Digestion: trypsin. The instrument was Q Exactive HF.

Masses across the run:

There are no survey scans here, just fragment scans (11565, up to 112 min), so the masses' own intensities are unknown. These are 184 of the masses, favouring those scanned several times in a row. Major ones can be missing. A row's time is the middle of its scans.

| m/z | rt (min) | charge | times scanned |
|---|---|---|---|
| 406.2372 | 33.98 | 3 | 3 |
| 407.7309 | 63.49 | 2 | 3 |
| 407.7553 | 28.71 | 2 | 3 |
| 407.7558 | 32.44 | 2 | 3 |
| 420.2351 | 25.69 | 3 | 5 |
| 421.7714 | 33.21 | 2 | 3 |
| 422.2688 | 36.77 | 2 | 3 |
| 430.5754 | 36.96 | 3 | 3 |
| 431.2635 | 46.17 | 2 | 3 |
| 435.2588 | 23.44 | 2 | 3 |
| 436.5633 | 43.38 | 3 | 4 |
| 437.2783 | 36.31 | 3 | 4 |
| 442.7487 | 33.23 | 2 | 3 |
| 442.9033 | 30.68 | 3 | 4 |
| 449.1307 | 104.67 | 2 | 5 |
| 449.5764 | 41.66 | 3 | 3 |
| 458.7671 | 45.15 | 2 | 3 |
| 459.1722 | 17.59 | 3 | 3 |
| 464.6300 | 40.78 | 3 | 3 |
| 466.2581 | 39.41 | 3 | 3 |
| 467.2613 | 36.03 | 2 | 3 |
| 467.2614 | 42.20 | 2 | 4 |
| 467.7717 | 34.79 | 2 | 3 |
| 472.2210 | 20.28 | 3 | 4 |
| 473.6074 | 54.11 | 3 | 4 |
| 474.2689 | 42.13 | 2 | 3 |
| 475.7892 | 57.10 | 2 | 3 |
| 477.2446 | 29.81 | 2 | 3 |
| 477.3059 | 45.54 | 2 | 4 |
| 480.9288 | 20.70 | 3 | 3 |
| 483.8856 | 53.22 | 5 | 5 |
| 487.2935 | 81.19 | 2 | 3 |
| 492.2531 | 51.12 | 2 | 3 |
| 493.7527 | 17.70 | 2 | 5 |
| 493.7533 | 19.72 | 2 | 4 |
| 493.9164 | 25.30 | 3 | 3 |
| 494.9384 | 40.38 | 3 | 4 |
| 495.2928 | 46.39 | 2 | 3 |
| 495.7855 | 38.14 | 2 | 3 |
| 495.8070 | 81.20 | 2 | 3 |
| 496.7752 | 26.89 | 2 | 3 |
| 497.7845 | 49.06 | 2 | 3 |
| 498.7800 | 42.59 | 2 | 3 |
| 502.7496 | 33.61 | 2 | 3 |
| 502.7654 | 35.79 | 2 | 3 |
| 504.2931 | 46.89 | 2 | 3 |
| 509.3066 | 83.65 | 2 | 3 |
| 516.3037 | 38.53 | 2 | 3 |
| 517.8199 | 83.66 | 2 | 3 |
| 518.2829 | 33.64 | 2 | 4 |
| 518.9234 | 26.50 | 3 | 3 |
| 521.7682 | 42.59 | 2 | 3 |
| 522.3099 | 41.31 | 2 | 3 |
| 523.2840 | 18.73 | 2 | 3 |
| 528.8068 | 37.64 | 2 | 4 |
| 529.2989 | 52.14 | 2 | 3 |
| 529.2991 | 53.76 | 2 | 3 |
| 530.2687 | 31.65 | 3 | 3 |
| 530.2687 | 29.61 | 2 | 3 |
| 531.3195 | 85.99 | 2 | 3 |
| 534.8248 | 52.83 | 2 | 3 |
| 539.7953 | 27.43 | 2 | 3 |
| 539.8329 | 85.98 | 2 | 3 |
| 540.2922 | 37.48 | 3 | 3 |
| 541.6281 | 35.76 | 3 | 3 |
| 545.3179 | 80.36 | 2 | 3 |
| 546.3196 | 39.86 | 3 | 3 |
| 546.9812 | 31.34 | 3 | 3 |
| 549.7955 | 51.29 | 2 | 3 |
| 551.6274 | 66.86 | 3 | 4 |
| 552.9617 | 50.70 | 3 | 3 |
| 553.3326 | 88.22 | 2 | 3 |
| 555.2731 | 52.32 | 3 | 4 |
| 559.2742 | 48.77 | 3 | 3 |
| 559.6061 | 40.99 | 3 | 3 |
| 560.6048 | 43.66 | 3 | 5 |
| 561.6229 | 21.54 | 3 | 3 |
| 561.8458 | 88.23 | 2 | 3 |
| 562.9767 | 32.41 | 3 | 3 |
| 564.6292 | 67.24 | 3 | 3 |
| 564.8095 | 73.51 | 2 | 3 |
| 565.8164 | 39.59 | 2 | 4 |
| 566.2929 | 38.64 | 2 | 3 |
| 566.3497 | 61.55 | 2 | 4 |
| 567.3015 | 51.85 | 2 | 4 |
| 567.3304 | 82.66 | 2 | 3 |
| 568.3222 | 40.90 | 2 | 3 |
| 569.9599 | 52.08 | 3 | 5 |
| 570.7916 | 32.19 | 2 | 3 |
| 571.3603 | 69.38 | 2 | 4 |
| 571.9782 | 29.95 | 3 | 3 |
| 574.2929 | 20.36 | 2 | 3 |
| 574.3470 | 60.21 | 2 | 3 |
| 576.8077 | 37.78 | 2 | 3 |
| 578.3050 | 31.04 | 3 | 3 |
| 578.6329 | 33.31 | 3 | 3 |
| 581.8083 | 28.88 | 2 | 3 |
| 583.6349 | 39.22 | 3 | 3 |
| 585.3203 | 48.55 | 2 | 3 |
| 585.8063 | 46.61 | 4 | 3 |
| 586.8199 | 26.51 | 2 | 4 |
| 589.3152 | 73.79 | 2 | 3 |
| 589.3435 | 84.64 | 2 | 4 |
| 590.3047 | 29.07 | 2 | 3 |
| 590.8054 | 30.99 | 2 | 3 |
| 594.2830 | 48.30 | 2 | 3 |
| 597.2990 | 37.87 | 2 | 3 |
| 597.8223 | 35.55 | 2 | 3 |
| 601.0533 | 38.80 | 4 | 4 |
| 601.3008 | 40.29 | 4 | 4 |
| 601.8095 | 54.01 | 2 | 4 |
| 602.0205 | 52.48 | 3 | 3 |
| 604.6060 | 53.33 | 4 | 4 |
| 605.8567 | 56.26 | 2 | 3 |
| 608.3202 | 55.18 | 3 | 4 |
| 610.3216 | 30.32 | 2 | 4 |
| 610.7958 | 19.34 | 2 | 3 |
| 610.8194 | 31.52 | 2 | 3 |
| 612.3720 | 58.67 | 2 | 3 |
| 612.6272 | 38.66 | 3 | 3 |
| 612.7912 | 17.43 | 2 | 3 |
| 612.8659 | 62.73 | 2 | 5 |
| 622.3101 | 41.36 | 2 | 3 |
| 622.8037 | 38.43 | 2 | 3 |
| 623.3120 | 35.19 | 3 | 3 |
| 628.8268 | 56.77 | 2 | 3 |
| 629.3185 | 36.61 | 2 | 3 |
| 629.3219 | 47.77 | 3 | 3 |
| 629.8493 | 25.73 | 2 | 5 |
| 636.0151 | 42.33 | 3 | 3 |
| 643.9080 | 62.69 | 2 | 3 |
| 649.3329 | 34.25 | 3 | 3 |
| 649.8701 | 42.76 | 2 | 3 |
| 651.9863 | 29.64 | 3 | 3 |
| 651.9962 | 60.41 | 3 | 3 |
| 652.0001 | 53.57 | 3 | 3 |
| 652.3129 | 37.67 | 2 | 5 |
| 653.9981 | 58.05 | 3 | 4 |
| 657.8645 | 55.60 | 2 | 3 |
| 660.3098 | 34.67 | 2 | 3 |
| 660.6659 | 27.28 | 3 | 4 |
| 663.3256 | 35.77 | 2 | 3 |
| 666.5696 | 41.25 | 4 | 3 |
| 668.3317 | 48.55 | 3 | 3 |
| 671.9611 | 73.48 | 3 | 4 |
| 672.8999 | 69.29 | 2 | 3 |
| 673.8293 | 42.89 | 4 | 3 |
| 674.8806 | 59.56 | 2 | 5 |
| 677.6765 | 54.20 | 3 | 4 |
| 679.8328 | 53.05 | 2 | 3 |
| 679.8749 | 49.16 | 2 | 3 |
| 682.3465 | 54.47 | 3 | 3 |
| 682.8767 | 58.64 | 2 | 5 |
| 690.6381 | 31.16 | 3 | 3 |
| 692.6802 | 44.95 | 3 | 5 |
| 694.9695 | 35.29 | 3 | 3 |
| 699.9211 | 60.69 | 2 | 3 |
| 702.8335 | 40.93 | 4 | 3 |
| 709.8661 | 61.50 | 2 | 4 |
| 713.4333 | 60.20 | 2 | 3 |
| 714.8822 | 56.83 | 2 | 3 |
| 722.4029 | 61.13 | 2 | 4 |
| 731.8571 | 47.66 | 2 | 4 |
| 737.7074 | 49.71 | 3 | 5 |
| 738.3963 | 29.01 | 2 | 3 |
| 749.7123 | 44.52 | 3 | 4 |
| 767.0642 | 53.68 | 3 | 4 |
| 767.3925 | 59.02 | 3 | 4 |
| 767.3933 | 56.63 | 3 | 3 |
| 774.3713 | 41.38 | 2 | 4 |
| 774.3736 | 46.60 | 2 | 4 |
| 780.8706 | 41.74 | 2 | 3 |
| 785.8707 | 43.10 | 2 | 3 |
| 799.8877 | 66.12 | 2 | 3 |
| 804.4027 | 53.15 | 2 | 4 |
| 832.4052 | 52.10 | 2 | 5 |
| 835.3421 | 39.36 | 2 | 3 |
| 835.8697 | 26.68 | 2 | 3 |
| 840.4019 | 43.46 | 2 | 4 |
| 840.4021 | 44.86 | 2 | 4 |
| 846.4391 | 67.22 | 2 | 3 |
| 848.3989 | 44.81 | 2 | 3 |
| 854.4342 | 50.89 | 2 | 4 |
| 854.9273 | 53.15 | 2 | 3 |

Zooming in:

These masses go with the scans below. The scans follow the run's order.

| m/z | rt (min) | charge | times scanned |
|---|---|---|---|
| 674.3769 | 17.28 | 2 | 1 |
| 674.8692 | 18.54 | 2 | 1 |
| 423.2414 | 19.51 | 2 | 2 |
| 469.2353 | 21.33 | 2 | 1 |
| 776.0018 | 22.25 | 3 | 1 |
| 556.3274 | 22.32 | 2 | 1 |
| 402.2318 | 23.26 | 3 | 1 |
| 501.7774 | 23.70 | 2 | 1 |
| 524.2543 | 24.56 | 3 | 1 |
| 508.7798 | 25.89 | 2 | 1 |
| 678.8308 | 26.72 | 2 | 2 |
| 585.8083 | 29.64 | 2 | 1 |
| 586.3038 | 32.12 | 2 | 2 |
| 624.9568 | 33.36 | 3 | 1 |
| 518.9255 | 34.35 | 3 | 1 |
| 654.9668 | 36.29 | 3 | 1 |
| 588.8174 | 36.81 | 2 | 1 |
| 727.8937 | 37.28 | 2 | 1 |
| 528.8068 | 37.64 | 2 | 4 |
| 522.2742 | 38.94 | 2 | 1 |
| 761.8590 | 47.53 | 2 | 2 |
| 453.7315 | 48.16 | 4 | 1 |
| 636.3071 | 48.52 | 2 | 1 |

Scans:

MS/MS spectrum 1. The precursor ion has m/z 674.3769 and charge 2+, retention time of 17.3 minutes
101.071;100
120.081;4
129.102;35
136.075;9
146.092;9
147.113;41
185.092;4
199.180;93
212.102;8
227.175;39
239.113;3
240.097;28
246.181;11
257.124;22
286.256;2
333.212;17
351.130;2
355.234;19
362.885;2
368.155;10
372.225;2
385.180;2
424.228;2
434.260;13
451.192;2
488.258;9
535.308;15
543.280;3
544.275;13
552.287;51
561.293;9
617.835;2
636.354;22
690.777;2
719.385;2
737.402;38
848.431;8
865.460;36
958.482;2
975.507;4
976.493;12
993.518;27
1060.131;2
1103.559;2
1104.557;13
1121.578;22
Top candidate: LLQQQTTTTSVK (almost certain)
Fragment ions: imm. Q = 101.071, y1-H2O = 129.102, y1 = 147.113, a2 = 199.180, b2 = 227.175, y2 = 246.181, int(QQ) = 257.124, y3 = 333.212, b3 = 355.234, int(QQQ) = 385.180, y8-H2O^2+ = 424.228, y4 = 434.260, y9-H2O^2+ = 488.258, y5 = 535.308, y10-H2O^2+ = 552.287, y10^2+ = 561.293, y11^2+ = 617.835, y6 = 636.354, y7-H2O = 719.385, y7 = 737.402, y8-NH3 = 848.431, y8 = 865.460, y9-H2O = 975.507, y9-NH3 = 976.493, y9 = 993.518, y10-H2O = 1103.559, y10-NH3 = 1104.557, y10 = 1121.578

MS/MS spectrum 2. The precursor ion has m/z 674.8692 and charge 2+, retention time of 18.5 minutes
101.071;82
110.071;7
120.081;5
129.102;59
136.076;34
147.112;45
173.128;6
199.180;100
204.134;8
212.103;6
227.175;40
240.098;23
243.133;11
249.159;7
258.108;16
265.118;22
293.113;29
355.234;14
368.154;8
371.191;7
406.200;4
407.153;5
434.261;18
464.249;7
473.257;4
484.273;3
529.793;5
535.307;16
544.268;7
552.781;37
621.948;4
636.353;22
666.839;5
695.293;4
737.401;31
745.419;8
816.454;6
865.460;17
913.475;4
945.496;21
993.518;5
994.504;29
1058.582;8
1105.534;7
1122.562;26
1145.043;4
Compared with scan 1, this peptide measures about 0.98 Da heavier. Shared peaks include scan 1's b2, b3, y1, y4, y5, y6, y7 and y8. Shifted by that mass: scan 1's y9 to 994.504, y10 to 1122.562.
Top candidate: LLQQ[Deamidated]QTTTTSVK (almost certain)
Fragment ions: imm. Q = 101.071, y1-H2O = 129.102, y1 = 147.112, a2 = 199.180, b2 = 227.175, int(QQ[Deamidated]) = 258.108, b3 = 355.234, int(LQQ[Deamidated]) = 371.191, y4 = 434.261, b4 = 484.273, y5 = 535.307, y10-H2O^2+ = 552.781, y6 = 636.353, y7 = 737.401, y8 = 865.460, y9 = 994.504, y10-NH3 = 1105.534, y10 = 1122.562

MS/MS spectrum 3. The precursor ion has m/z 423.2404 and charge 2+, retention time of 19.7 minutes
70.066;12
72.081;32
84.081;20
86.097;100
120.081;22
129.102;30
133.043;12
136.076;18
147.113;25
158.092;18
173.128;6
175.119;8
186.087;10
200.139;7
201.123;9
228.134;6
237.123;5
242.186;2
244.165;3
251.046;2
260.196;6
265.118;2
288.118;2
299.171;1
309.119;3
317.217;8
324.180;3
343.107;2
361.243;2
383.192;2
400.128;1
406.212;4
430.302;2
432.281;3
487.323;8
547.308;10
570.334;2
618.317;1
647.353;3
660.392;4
Top candidate: NAIDATIK (highly likely)
Fragment ions: imm. K-NH3 = 84.081, imm. L/I = 86.097, y1-H2O = 129.102, y1 = 147.113, a2 = 158.092, b2 = 186.087, y2-H2O = 242.186, y2 = 260.196, int(DAT) = 288.118, b3 = 299.171, y3 = 361.243, y4 = 432.281, y5 = 547.308, y6 = 660.392

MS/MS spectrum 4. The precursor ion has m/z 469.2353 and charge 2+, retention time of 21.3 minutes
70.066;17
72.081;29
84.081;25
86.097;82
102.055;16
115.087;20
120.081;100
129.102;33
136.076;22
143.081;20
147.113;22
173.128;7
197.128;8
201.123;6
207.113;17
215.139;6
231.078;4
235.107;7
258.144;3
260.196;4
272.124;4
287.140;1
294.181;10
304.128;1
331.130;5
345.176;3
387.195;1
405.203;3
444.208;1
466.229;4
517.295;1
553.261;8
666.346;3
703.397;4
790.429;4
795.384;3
Top candidate: AAELSGDFK (highly likely)
Fragment ions: imm. K-NH3 = 84.081, imm. L/I = 86.097, imm. E = 102.055, a2 = 115.087, imm. F = 120.081, y1-H2O = 129.102, b2 = 143.081, y1 = 147.113, int(LS-CO) = 173.128, int(LS) = 201.123, int(LSG) = 258.144, b3 = 272.124, y2 = 294.181, y4 = 466.229, y5 = 553.261, y6 = 666.346, y7 = 795.384

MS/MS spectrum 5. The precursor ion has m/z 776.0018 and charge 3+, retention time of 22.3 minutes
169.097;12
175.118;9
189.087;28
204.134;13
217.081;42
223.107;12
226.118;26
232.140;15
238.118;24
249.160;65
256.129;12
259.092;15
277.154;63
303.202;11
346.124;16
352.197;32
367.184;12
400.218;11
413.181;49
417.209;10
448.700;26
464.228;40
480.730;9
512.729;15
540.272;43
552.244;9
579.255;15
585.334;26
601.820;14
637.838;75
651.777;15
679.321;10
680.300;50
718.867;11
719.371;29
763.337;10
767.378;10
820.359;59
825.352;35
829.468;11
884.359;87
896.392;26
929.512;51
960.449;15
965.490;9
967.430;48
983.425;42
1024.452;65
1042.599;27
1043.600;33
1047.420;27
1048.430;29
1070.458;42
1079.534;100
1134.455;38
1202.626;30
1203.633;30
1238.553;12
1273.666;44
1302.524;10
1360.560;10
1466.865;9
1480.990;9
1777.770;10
Top candidate: TLHPDNM[Oxidation]AAGPASYGM[Oxidation]TDTMGR (almost certain)
Fragment ions: y1 = 175.118, int(AGP) = 226.118, y2 = 232.140, int(PAS-H2O) = 238.118, int(PAS) = 256.129, b3 = 352.197, b7^2+ = 413.181, b8^2+ = 448.700, y4 = 464.228, b10^2+ = 512.729, b11-H2O^2+ = 552.244, y5 = 579.255, y12^2+ = 651.777, y6 = 680.300, y7-CH4SO = 763.337, y8-CH4SO = 820.359, b7 = 825.352, y8 = 884.359, b8 = 896.392, b10-CH4SO = 960.449, b9 = 967.430, y9-CH4SO = 983.425, b10 = 1024.452, y9 = 1047.420, y9 iso1 = 1048.430, y10-CH4SO = 1070.458, y10 = 1134.455, y12-CH4SO = 1238.553

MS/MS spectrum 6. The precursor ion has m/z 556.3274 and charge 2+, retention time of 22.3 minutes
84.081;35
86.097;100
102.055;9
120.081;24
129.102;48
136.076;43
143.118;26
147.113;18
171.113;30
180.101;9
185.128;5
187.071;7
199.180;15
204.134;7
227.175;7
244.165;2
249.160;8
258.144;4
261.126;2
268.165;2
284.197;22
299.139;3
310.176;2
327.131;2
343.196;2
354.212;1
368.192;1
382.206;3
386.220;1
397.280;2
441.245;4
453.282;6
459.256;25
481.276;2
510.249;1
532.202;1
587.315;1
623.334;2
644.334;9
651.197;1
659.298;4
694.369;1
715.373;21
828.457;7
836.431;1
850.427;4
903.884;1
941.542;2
Top candidate: AVLIAGQPGTGK (about even); else AVLLAGQPGTGK (about even)
The I/L forms fit the peaks equally well.
Fragment ions for the leading candidate: imm. K-NH3 = 84.081, imm. L/I = 86.097, y1-H2O = 129.102, a2 = 143.118, y1 = 147.113, b2 = 171.113, int(IA) = 185.128, int(LI-CO) = 199.180, y2 = 204.134, int(LI) = 227.175, b3 = 284.197, b4 = 397.280, y5-H2O = 441.245, y5 = 459.256, y6 = 587.315, y7 = 644.334, y8 = 715.373, y9 = 828.457, y10 = 941.542

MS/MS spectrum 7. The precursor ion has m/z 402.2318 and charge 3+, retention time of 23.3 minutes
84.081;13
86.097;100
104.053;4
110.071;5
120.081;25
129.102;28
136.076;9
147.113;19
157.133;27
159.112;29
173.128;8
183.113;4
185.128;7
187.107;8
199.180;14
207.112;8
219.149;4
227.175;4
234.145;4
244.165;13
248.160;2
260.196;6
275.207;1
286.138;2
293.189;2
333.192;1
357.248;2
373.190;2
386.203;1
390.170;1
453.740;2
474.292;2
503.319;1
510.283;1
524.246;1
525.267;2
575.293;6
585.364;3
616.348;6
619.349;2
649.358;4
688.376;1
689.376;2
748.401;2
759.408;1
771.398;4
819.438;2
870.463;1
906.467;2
Top candidate: AILSAAC[Carbamidomethyl]ELKK isolated at M+1 (highly likely)
Fragment ions: imm. K-NH3 = 84.081, imm. L/I = 86.097, y1-H2O = 129.102, y1 = 147.113, a2 = 157.133, b2 = 185.128, int(IL-CO) = 199.180, int(IL) = 227.175, y2 = 275.207, y8^2+ = 453.740, y9^2+ = 510.283, y6 = 748.401, y7 = 819.438, y8 = 906.467

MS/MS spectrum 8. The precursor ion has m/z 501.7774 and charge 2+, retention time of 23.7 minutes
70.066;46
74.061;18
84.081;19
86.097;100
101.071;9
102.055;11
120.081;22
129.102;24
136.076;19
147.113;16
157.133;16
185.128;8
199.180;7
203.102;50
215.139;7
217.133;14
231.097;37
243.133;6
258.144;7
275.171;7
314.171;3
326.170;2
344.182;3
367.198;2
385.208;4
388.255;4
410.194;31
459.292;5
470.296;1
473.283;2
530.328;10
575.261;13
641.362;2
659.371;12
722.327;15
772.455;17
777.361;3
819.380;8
Top candidate: TELEAALQK (almost certain)
Fragment ions: a1 = 74.061, imm. K-NH3 = 84.081, imm. L/I = 86.097, imm. Q = 101.071, imm. E = 102.055, y1-H2O = 129.102, y1 = 147.113, int(AL-CO) = 157.133, int(AL) = 185.128, a2 = 203.102, int(EL-CO) = 215.139, b2 = 231.097, int(EL) = 243.133, y2-NH3 = 258.144, y2 = 275.171, int(LEA) = 314.171, b3-H2O = 326.170, b3 = 344.182, int(LEAA) = 385.208, y3 = 388.255, y4 = 459.292, y5 = 530.328, y6-H2O = 641.362, y6 = 659.371, y7 = 772.455

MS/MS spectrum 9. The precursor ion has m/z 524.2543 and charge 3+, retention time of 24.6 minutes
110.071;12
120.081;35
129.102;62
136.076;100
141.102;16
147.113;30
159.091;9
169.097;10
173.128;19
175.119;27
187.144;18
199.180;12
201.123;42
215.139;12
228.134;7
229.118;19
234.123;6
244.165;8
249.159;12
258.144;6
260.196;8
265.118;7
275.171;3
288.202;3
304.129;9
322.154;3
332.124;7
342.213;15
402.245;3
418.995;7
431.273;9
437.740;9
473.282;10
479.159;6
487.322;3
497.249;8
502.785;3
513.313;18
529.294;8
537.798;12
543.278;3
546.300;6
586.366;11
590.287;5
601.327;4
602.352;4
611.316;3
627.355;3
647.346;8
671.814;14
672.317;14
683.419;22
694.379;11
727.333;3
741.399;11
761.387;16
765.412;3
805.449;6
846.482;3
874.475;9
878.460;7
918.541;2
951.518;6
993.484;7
Top candidate: EGYM[Oxidation]SLLNTDQKR (almost certain)
Fragment ions: imm. Y = 136.076, y1 = 175.119, b3-H2O = 332.124, y3 = 431.273, y7^2+ = 437.740, b4-H2O = 479.159, y9^2+ = 537.798, y4 = 546.300, y10^2+ = 611.316, y5 = 647.346, y6 = 761.387, y7 = 874.475

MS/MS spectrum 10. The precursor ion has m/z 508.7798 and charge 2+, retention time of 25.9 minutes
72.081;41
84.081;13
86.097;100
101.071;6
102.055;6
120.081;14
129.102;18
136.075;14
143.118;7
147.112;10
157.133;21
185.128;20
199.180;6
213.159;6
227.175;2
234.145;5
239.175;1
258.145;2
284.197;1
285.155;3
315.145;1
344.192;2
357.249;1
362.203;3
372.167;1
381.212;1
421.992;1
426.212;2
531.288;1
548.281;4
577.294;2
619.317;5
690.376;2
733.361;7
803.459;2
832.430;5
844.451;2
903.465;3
Top candidate: LAVNAWQSK (almost certain)
Fragment ions: imm. V = 72.081, imm. K-NH3 = 84.081, imm. L/I = 86.097, imm. Q = 101.071, y1-H2O = 129.102, y1 = 147.112, a2 = 157.133, b2 = 185.128, y2 = 234.145, b3 = 284.197, int(AVN) = 285.155, int(WQ) = 315.145, y3-H2O = 344.192, y3 = 362.203, int(NAW) = 372.167, b4-NH3 = 381.212, y4 = 548.281, y5 = 619.317, y6 = 733.361, y7 = 832.430, y8 = 903.465

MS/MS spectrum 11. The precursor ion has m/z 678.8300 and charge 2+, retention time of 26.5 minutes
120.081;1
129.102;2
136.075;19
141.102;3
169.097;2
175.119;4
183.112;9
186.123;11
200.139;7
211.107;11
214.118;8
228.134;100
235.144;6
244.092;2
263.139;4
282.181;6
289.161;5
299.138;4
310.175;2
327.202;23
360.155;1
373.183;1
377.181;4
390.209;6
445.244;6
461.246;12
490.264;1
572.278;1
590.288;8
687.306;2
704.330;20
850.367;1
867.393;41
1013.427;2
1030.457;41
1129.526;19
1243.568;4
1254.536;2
Top candidate: no confident match

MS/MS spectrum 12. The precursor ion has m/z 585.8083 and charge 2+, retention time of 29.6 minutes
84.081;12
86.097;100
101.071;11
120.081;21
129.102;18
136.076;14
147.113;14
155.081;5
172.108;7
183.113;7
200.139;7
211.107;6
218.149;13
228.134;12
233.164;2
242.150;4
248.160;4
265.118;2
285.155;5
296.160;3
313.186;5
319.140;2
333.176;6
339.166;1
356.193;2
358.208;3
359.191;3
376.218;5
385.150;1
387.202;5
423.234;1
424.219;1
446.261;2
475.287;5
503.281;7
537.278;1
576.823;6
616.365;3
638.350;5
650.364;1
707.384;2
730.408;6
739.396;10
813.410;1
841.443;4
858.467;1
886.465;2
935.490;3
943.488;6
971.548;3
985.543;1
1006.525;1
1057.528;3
Top candidate: INGFTYVQTK (highly likely)
Fragment ions: imm. K-NH3 = 84.081, imm. L/I = 86.097, imm. Q = 101.071, imm. F = 120.081, y1-H2O = 129.102, imm. Y = 136.076, y1 = 147.113, a2 = 200.139, b2-NH3 = 211.107, b2 = 228.134, y2 = 248.160, int(TY) = 265.118, b3 = 285.155, int(NGF) = 319.140, y3-H2O = 358.208, y3-NH3 = 359.191, y3 = 376.218, y4 = 475.287, y5 = 638.350, y6 = 739.396, y7 = 886.465, y8 = 943.488, y9 = 1057.528

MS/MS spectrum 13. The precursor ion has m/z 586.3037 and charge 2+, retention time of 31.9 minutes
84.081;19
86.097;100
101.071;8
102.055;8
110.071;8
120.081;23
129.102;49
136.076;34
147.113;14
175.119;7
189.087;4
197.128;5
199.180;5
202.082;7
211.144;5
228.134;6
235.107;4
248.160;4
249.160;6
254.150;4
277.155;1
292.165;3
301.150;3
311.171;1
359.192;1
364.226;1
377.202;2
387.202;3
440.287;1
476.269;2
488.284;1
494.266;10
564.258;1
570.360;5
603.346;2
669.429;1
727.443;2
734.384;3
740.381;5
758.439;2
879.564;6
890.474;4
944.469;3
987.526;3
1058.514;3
Compared with scan 12, the neutral mass is about 0.99 Da heavier. Recurring here: scan 12's b2, y1 and y2. Shifted by that mass: that scan's y3 to 377.202, y4 to 476.269, y6 to 740.381, y8 to 944.469, y9 to 1058.514.
Top candidate: INGFTYVQ[Deamidated]TK (highly likely)
Fragment ions: imm. K-NH3 = 84.081, imm. L/I = 86.097, imm. F = 120.081, y1-H2O = 129.102, imm. Y = 136.076, y1 = 147.113, b2 = 228.134, y2 = 248.160, y3-H2O = 359.192, y3 = 377.202, y4 = 476.269, y6 = 740.381, y8 = 944.469, y9 = 1058.514

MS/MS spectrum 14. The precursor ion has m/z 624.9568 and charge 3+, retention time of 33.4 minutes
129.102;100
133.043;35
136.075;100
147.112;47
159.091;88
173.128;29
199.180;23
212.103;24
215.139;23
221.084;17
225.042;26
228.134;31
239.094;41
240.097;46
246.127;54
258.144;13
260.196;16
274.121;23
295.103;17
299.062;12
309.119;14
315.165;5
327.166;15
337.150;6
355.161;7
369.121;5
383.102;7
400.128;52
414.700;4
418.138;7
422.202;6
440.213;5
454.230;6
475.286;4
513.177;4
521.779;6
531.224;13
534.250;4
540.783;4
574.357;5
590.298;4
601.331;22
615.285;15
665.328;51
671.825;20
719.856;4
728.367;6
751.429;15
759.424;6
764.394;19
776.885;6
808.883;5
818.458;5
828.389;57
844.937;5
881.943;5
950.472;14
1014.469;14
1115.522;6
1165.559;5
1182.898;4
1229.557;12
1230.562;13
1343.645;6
Top candidate: EQC[Carbamidomethyl]IINTWYGGEM[Oxidation]KK (almost certain)
Fragment ions: y1-H2O = 129.102, imm. C(cam) = 133.043, imm. Y = 136.075, y1 = 147.112, imm. W = 159.091, int(IN) = 228.134, b2-H2O = 240.097, int(C[Carbamidomethyl]I-CO) = 246.127, int(C[Carbamidomethyl]I) = 274.121, b3-H2O = 400.128, y7^2+ = 414.700, b3 = 418.138, b4 = 531.224, y5-H2O = 590.298, y6-CH4SO = 601.331, y10^2+ = 615.285, y6 = 665.328, y11^2+ = 671.825, y12-NH3^2+ = 719.856, y12^2+ = 728.367, y7-CH4SO = 764.394, y7 = 828.389, y8-CH4SO = 950.472, y8 = 1014.469, y9 = 1115.522, y10-CH4SO = 1165.559, y10 = 1229.557, y10 iso1 = 1230.562

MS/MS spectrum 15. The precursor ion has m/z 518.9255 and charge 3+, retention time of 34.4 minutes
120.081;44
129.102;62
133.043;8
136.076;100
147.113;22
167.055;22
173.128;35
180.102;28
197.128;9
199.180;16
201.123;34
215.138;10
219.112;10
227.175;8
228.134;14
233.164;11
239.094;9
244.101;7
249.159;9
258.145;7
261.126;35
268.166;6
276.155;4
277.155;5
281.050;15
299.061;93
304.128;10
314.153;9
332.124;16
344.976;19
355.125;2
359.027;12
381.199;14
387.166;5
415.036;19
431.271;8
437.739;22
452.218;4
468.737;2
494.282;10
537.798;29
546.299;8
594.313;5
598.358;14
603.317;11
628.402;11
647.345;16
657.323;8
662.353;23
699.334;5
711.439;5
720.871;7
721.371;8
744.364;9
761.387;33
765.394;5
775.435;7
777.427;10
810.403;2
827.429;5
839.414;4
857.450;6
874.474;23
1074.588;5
Against scan 9, the neutral mass is about 15.99 Da lighter. The peaks in common include scan 9's y3, y4, y5, y6, y7, y7^2+ and y9^2+. Shifted by that mass, divided by the ion's charge: scan 9's y10^2+ to 603.317.
Top candidate: EGYMSLLNTDQKR (almost certain)
Fragment ions: imm. Y = 136.076, b3-H2O = 332.124, y6^2+ = 381.199, y3 = 431.271, y7^2+ = 437.739, y8^2+ = 494.282, y9^2+ = 537.798, y4 = 546.299, y10-H2O^2+ = 594.313, y10^2+ = 603.317, y5 = 647.345, y6-NH3 = 744.364, y6 = 761.387, y7-NH3 = 857.450, y7 = 874.474, y9 = 1074.588

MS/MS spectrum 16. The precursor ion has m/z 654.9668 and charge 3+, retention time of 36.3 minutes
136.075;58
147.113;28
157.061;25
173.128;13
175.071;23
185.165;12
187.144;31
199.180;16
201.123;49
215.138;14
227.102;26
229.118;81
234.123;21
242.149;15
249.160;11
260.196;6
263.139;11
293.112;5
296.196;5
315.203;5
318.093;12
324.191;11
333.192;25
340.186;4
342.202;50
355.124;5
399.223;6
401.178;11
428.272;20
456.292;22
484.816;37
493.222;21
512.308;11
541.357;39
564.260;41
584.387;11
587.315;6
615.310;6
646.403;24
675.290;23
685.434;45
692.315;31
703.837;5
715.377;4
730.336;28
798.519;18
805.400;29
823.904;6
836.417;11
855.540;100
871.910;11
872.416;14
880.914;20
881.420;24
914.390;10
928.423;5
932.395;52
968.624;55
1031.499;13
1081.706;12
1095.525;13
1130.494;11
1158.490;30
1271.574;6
Top candidate: SDDTLREDPELQAC[Carbamidomethyl]WK (almost certain)
Fragment ions: y1 = 147.113, a2 = 175.071, b3 = 318.093, y2 = 333.192, int(PEL) = 340.186, int(RED) = 401.178, y3 = 493.222, y4 = 564.260, y5-NH3 = 675.290, y5 = 692.315, y6 = 805.400, y14-H2O^2+ = 871.910, y14-H2O^2+ iso1 = 872.416, y14^2+ = 880.914, y14^2+ iso1 = 881.420, b8-H2O = 914.390, b8 = 932.395, y8 = 1031.499, a10 = 1130.494, b10 = 1158.490, b11 = 1271.574

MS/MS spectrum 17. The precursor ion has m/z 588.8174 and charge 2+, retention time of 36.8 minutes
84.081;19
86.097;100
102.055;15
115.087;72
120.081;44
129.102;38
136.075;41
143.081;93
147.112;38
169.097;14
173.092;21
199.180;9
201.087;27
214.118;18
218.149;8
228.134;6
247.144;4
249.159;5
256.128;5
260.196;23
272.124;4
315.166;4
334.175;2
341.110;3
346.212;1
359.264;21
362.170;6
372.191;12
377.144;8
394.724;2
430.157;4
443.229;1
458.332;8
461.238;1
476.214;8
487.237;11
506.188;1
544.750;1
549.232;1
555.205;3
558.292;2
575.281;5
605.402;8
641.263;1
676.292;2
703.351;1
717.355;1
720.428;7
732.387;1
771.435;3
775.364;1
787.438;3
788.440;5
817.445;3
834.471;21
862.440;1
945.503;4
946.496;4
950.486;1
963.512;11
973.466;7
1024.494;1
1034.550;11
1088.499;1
Top candidate: AAAENDFVVLK (almost certain)
Fragment ions: imm. K-NH3 = 84.081, imm. L/I = 86.097, imm. E = 102.055, a2 = 115.087, imm. F = 120.081, y1-H2O = 129.102, b2 = 143.081, y1 = 147.112, int(AE-CO) = 173.092, int(AE) = 201.087, b3 = 214.118, int(FV) = 247.144, y2 = 260.196, int(AAE) = 272.124, int(FVV) = 346.212, y3 = 359.264, int(DFV) = 362.170, int(NDF) = 377.144, int(AEND) = 430.157, y4 = 458.332, int(DFVV) = 461.238, int(NDFV) = 476.214, int(ENDF) = 506.188, b6-NH3 = 555.205, y5 = 605.402, y6 = 720.428, y7-NH3 = 817.445, y7 = 834.471, y8-H2O = 945.503, y8 = 963.512, y9 = 1034.550

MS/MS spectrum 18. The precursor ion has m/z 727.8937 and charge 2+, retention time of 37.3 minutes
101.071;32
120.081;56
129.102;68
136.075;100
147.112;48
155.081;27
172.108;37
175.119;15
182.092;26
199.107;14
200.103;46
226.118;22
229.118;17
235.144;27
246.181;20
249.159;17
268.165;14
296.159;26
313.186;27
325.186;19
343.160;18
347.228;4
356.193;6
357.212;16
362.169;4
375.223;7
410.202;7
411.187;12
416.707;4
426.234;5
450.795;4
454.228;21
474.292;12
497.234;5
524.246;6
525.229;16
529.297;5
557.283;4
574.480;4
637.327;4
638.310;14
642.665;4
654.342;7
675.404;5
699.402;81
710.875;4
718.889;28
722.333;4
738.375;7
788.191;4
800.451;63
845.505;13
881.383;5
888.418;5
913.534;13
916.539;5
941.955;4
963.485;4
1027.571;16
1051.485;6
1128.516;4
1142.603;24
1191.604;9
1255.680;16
Top candidate: QALDNITPQVEVK (almost certain)
Fragment ions: a1 = 101.071, y1-H2O = 129.102, y1 = 147.112, a2 = 172.108, b2-H2O = 182.092, int(TP) = 199.107, b2 = 200.103, int(PQ) = 226.118, int(LD) = 229.118, y2 = 246.181, b3-NH3 = 296.159, b3 = 313.186, int(PQV) = 325.186, int(LDN) = 343.160, y3-H2O = 357.212, y3 = 375.223, b4-H2O = 410.202, b4-NH3 = 411.187, int(NITP) = 426.234, int(PQVE) = 454.228, y4 = 474.292, b5-H2O = 524.246, b5-NH3 = 525.229, b6-H2O = 637.327, b6-NH3 = 638.310, y6 = 699.402, precursor-H2O^2+ = 718.889, b7-H2O = 738.375, y7 = 800.451, y8 = 913.534, b9-H2O = 963.485, y9 = 1027.571, y10 = 1142.603, b11-H2O = 1191.604, y11 = 1255.680

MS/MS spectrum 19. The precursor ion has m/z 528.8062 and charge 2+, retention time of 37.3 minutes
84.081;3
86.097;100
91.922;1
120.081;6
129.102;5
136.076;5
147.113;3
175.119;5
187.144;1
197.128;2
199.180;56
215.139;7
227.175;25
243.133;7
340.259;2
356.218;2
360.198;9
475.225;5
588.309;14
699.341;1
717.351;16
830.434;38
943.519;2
Top candidate: IILEIDNAR (almost certain)
Fragment ions: imm. L/I = 86.097, y1 = 175.119, a2 = 199.180, int(LE-CO) = 215.139, b2 = 227.175, int(LE) = 243.133, b3 = 340.259, int(ILE) = 356.218, y3 = 360.198, y4 = 475.225, y5 = 588.309, y6-H2O = 699.341, y6 = 717.351, y7 = 830.434, y8 = 943.519

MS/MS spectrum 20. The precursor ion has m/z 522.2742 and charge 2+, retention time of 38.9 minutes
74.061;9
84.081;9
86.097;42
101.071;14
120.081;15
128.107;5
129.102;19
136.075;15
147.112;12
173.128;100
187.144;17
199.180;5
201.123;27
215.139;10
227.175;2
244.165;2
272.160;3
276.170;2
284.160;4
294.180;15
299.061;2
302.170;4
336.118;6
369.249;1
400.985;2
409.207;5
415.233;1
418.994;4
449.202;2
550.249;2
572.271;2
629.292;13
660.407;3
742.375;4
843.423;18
Top candidate: TVTLGYDFK (almost certain)
Fragment ions: a1 = 74.061, imm. K-NH3 = 84.081, imm. L/I = 86.097, imm. F = 120.081, y1-H2O = 129.102, imm. Y = 136.075, y1 = 147.112, a2 = 173.128, int(TL-CO) = 187.144, b2 = 201.123, int(TL) = 215.139, int(TLG) = 272.160, y2-H2O = 276.170, b3-H2O = 284.160, y2 = 294.180, b3 = 302.170, int(GYD) = 336.118, y3 = 409.207, int(LGYD) = 449.202, y4 = 572.271, y5 = 629.292, y6 = 742.375, y7 = 843.423

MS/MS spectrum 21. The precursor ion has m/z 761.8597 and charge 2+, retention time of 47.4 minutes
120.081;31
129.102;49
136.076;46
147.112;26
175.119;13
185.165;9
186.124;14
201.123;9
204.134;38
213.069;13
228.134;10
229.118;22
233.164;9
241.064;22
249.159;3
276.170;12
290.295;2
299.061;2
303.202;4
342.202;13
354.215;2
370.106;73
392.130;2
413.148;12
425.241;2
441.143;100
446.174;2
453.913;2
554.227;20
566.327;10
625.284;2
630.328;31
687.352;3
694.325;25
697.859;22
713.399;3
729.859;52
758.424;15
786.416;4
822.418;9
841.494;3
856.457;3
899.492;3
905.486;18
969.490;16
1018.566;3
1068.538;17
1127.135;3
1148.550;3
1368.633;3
Top candidate: no confident match

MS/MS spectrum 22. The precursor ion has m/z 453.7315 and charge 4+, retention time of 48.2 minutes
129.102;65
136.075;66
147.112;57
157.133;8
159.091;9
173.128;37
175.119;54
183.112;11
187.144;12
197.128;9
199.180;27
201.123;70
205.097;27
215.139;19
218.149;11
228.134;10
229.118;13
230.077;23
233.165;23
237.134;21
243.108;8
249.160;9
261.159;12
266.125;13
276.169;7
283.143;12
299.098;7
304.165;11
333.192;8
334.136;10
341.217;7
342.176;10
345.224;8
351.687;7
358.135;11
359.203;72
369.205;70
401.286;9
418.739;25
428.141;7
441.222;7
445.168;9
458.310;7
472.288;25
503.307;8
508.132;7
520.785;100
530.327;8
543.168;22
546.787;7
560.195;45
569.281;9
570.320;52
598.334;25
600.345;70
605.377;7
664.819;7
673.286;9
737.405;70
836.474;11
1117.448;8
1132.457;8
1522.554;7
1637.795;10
Top candidate: DSNQDLVGFVHQIPSR (almost certain)
Fragment ions: y1 = 175.119, int(DL-CO) = 201.123, int(GF) = 205.097, y4-NH3^2+ = 228.134, int(DL) = 229.118, int(VH) = 237.134, int(NQ) = 243.108, int(HQ) = 266.125, b3-H2O = 299.098, int(VGF) = 304.165, y3-NH3 = 342.176, int(NQD) = 358.135, y3 = 359.203, y6^2+ = 369.205, y7^2+ = 418.739, b4-NH3 = 428.141, int(GFVH) = 441.222, b4 = 445.168, y4 = 472.288, y9^2+ = 520.785, b5-NH3 = 543.168, b5 = 560.195, y10^2+ = 570.320, y5 = 600.345, y6 = 737.405, y7 = 836.474, b15 = 1637.795

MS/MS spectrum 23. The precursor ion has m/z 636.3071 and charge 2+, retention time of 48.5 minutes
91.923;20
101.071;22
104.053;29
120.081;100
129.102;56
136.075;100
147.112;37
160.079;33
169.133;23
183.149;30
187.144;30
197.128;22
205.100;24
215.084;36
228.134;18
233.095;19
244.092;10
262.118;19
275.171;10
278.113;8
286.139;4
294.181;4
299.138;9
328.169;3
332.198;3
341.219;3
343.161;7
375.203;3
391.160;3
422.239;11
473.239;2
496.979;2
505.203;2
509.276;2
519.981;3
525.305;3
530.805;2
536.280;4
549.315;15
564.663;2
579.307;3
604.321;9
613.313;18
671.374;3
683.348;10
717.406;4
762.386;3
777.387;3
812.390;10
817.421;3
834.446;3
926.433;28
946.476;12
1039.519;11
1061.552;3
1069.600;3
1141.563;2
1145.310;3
Top candidate: MTINEFNFAGK (almost certain)
Fragment ions: imm. M = 104.053, imm. F = 120.081, y1-H2O = 129.102, y1 = 147.112, a2 = 205.100, b2-H2O = 215.084, b2 = 233.095, y3 = 275.171, b3-H2O = 328.169, int(NEF) = 391.160, y4 = 422.239, int(NEFN) = 505.203, y5 = 536.280, y6 = 683.348, y7 = 812.390, y8 = 926.433, y9 = 1039.519

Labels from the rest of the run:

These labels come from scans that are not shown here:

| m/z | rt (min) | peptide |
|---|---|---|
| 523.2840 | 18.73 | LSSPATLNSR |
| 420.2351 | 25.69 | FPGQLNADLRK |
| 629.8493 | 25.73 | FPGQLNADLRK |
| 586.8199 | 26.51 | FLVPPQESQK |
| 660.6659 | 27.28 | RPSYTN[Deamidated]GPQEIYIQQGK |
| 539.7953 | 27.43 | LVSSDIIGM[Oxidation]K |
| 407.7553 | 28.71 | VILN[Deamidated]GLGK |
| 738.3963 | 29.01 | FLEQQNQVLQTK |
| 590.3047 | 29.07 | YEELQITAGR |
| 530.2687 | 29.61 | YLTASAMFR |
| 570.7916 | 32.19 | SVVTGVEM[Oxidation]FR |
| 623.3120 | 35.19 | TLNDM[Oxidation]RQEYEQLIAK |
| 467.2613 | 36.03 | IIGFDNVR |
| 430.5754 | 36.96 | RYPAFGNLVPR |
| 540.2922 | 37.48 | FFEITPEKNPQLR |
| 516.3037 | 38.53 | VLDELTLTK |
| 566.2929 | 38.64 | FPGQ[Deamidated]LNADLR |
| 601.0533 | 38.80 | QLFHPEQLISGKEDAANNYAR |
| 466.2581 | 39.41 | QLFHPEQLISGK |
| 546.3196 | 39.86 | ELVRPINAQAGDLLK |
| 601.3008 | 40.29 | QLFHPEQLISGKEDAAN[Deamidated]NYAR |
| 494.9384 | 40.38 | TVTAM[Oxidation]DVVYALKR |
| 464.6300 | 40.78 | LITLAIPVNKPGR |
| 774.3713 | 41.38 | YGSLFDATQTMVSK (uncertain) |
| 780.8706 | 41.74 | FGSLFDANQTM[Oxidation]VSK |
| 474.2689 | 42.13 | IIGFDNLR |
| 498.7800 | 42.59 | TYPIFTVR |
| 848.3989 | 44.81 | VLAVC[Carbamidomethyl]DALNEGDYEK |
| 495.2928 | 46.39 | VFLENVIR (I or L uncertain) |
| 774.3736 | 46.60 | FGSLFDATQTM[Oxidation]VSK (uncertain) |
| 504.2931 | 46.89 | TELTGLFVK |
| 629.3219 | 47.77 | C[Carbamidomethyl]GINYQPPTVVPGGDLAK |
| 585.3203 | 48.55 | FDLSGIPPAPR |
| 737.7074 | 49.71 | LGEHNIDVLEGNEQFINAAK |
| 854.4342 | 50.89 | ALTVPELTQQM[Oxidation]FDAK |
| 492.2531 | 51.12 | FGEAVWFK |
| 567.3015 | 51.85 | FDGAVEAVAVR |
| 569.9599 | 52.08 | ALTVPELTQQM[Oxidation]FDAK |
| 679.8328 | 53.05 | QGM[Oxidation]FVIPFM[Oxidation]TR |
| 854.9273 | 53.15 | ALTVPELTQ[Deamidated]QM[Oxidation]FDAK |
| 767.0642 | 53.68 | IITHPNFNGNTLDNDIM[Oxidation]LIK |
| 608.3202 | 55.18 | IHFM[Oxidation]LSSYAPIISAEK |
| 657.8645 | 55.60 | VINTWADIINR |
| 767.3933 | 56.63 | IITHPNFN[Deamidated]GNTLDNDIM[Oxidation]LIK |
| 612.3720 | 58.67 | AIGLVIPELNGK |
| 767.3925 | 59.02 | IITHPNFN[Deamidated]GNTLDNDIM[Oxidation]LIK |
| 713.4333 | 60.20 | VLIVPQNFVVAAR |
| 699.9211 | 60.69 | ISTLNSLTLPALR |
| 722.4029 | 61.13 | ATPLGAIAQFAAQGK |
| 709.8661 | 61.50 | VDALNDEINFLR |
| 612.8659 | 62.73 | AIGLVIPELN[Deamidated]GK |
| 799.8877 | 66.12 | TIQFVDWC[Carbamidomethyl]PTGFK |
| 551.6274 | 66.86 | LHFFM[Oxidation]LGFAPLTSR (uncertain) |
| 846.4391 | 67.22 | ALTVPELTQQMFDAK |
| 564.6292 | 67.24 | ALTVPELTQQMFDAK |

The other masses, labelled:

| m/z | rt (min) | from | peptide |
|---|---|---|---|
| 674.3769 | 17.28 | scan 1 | LLQQQTTTTSVK |
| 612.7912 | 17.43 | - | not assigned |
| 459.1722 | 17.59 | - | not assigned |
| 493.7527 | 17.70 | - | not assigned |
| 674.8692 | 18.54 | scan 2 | LLQQ[Deamidated]QTTTTSVK |
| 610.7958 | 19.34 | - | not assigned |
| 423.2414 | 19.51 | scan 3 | NAIDATIK |
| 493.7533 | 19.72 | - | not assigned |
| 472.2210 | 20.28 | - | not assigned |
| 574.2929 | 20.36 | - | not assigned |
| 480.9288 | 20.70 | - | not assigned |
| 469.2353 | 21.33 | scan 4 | AAELSGDFK |
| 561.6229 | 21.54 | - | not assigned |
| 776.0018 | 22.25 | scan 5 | TLHPDNM[Oxidation]AAGPASYGM[Oxidation]TDTMGR |
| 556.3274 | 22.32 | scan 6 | AVLIAGQPGTGK (I or L uncertain) |
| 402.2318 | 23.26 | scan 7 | AILSAAC[Carbamidomethyl]ELKK isolated at M+1 |
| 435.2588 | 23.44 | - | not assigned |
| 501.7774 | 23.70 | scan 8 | TELEAALQK |
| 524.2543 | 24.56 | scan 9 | EGYM[Oxidation]SLLNTDQKR |
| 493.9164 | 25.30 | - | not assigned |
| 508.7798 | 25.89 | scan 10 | LAVNAWQSK |
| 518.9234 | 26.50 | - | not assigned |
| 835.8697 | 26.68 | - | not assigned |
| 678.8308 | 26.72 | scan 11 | not assigned |
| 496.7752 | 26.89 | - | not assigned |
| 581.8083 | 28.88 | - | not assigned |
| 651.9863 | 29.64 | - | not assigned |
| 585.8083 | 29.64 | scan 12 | INGFTYVQTK |
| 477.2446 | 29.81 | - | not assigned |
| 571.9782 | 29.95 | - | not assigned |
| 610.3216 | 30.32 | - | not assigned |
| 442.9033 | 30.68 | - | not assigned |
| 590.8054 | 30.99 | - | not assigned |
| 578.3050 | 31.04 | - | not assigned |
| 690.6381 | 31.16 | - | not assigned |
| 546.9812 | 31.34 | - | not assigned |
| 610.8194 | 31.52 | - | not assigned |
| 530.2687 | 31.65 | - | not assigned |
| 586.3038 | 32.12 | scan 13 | INGFTYVQ[Deamidated]TK |
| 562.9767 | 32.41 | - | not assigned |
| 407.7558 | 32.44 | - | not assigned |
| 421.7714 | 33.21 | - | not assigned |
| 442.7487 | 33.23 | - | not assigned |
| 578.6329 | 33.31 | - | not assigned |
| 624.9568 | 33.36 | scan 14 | EQC[Carbamidomethyl]IINTWYGGEM[Oxidation]KK |
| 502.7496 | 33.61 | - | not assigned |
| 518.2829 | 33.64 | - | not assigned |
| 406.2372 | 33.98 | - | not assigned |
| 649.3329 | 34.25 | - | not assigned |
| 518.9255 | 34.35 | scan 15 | EGYMSLLNTDQKR |
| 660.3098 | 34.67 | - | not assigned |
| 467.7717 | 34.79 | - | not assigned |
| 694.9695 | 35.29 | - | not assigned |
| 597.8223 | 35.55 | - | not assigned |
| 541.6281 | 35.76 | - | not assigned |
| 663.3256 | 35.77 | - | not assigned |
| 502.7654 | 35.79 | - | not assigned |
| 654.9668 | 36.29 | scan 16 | SDDTLREDPELQAC[Carbamidomethyl]WK |
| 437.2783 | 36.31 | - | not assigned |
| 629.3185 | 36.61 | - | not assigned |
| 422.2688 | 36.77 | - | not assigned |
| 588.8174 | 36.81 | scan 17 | AAAENDFVVLK |
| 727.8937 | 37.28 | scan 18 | QALDNITPQVEVK |
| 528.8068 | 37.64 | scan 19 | IILEIDNAR |
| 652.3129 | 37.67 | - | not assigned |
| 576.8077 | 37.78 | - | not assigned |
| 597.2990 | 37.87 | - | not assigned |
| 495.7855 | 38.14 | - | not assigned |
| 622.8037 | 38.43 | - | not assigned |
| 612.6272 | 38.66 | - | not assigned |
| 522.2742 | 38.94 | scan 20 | TVTLGYDFK |
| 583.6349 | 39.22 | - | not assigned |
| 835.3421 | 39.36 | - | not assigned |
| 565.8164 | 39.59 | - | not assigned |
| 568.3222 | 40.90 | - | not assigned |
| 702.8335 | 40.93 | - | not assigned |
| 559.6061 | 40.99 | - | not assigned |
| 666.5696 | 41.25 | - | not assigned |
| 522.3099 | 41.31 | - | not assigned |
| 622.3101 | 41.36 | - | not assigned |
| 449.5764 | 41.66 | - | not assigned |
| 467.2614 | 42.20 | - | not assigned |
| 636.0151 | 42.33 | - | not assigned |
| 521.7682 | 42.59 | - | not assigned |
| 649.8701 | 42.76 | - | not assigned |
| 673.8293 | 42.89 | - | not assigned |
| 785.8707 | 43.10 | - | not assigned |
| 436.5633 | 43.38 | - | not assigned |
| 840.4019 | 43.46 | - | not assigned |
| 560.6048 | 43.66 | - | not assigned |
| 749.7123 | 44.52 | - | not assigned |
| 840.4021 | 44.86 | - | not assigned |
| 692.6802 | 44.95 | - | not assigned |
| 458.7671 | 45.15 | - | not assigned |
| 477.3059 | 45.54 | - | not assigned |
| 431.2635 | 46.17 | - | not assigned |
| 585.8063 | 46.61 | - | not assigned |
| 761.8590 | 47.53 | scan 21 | not assigned |
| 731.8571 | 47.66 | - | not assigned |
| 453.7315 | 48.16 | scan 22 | DSNQDLVGFVHQIPSR |
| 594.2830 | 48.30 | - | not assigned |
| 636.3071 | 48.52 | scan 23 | MTINEFNFAGK |
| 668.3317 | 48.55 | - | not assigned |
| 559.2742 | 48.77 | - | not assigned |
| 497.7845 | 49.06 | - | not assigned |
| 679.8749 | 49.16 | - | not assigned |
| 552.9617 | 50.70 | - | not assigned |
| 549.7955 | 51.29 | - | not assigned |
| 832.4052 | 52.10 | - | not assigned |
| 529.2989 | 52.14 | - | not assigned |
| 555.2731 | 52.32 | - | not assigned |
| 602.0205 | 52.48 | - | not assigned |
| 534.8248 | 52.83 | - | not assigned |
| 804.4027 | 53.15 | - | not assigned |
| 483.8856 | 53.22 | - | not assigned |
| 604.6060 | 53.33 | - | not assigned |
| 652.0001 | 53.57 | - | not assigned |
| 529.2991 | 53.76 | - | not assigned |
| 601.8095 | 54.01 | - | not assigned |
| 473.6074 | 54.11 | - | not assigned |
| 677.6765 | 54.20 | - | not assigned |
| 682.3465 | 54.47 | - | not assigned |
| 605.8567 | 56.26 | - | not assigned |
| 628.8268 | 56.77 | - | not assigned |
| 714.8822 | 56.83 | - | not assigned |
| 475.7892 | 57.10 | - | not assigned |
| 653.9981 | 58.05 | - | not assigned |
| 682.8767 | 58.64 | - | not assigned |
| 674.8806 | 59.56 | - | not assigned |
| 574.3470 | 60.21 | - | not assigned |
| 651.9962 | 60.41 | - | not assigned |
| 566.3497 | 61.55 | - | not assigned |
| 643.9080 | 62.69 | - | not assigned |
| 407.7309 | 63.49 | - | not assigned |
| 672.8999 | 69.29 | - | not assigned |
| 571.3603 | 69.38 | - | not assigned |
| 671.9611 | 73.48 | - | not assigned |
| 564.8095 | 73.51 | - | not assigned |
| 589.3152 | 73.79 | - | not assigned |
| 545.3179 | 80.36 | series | likely a PEG-type polymer or detergent, one of a series with steps of C2H4O |
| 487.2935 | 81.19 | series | likely a PEG-type polymer or detergent, one of a series with steps of C2H4O |
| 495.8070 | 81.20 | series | likely a PEG-type polymer or detergent, one of a series with steps of C2H4O |
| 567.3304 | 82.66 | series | likely a PEG-type polymer or detergent, one of a series with steps of C2H4O |
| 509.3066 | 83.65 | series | likely a PEG-type polymer or detergent, one of a series with steps of C2H4O |
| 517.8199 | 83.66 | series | likely a PEG-type polymer or detergent, one of a series with steps of C2H4O |
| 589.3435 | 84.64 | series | likely a PEG-type polymer or detergent, one of a series with steps of C2H4O |
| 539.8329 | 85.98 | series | likely a PEG-type polymer or detergent, one of a series with steps of C2H4O |
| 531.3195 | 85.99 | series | likely a PEG-type polymer or detergent, one of a series with steps of C2H4O |
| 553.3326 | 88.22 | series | likely a PEG-type polymer or detergent, one of a series with steps of C2H4O |
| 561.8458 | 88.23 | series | likely a PEG-type polymer or detergent, one of a series with steps of C2H4O |
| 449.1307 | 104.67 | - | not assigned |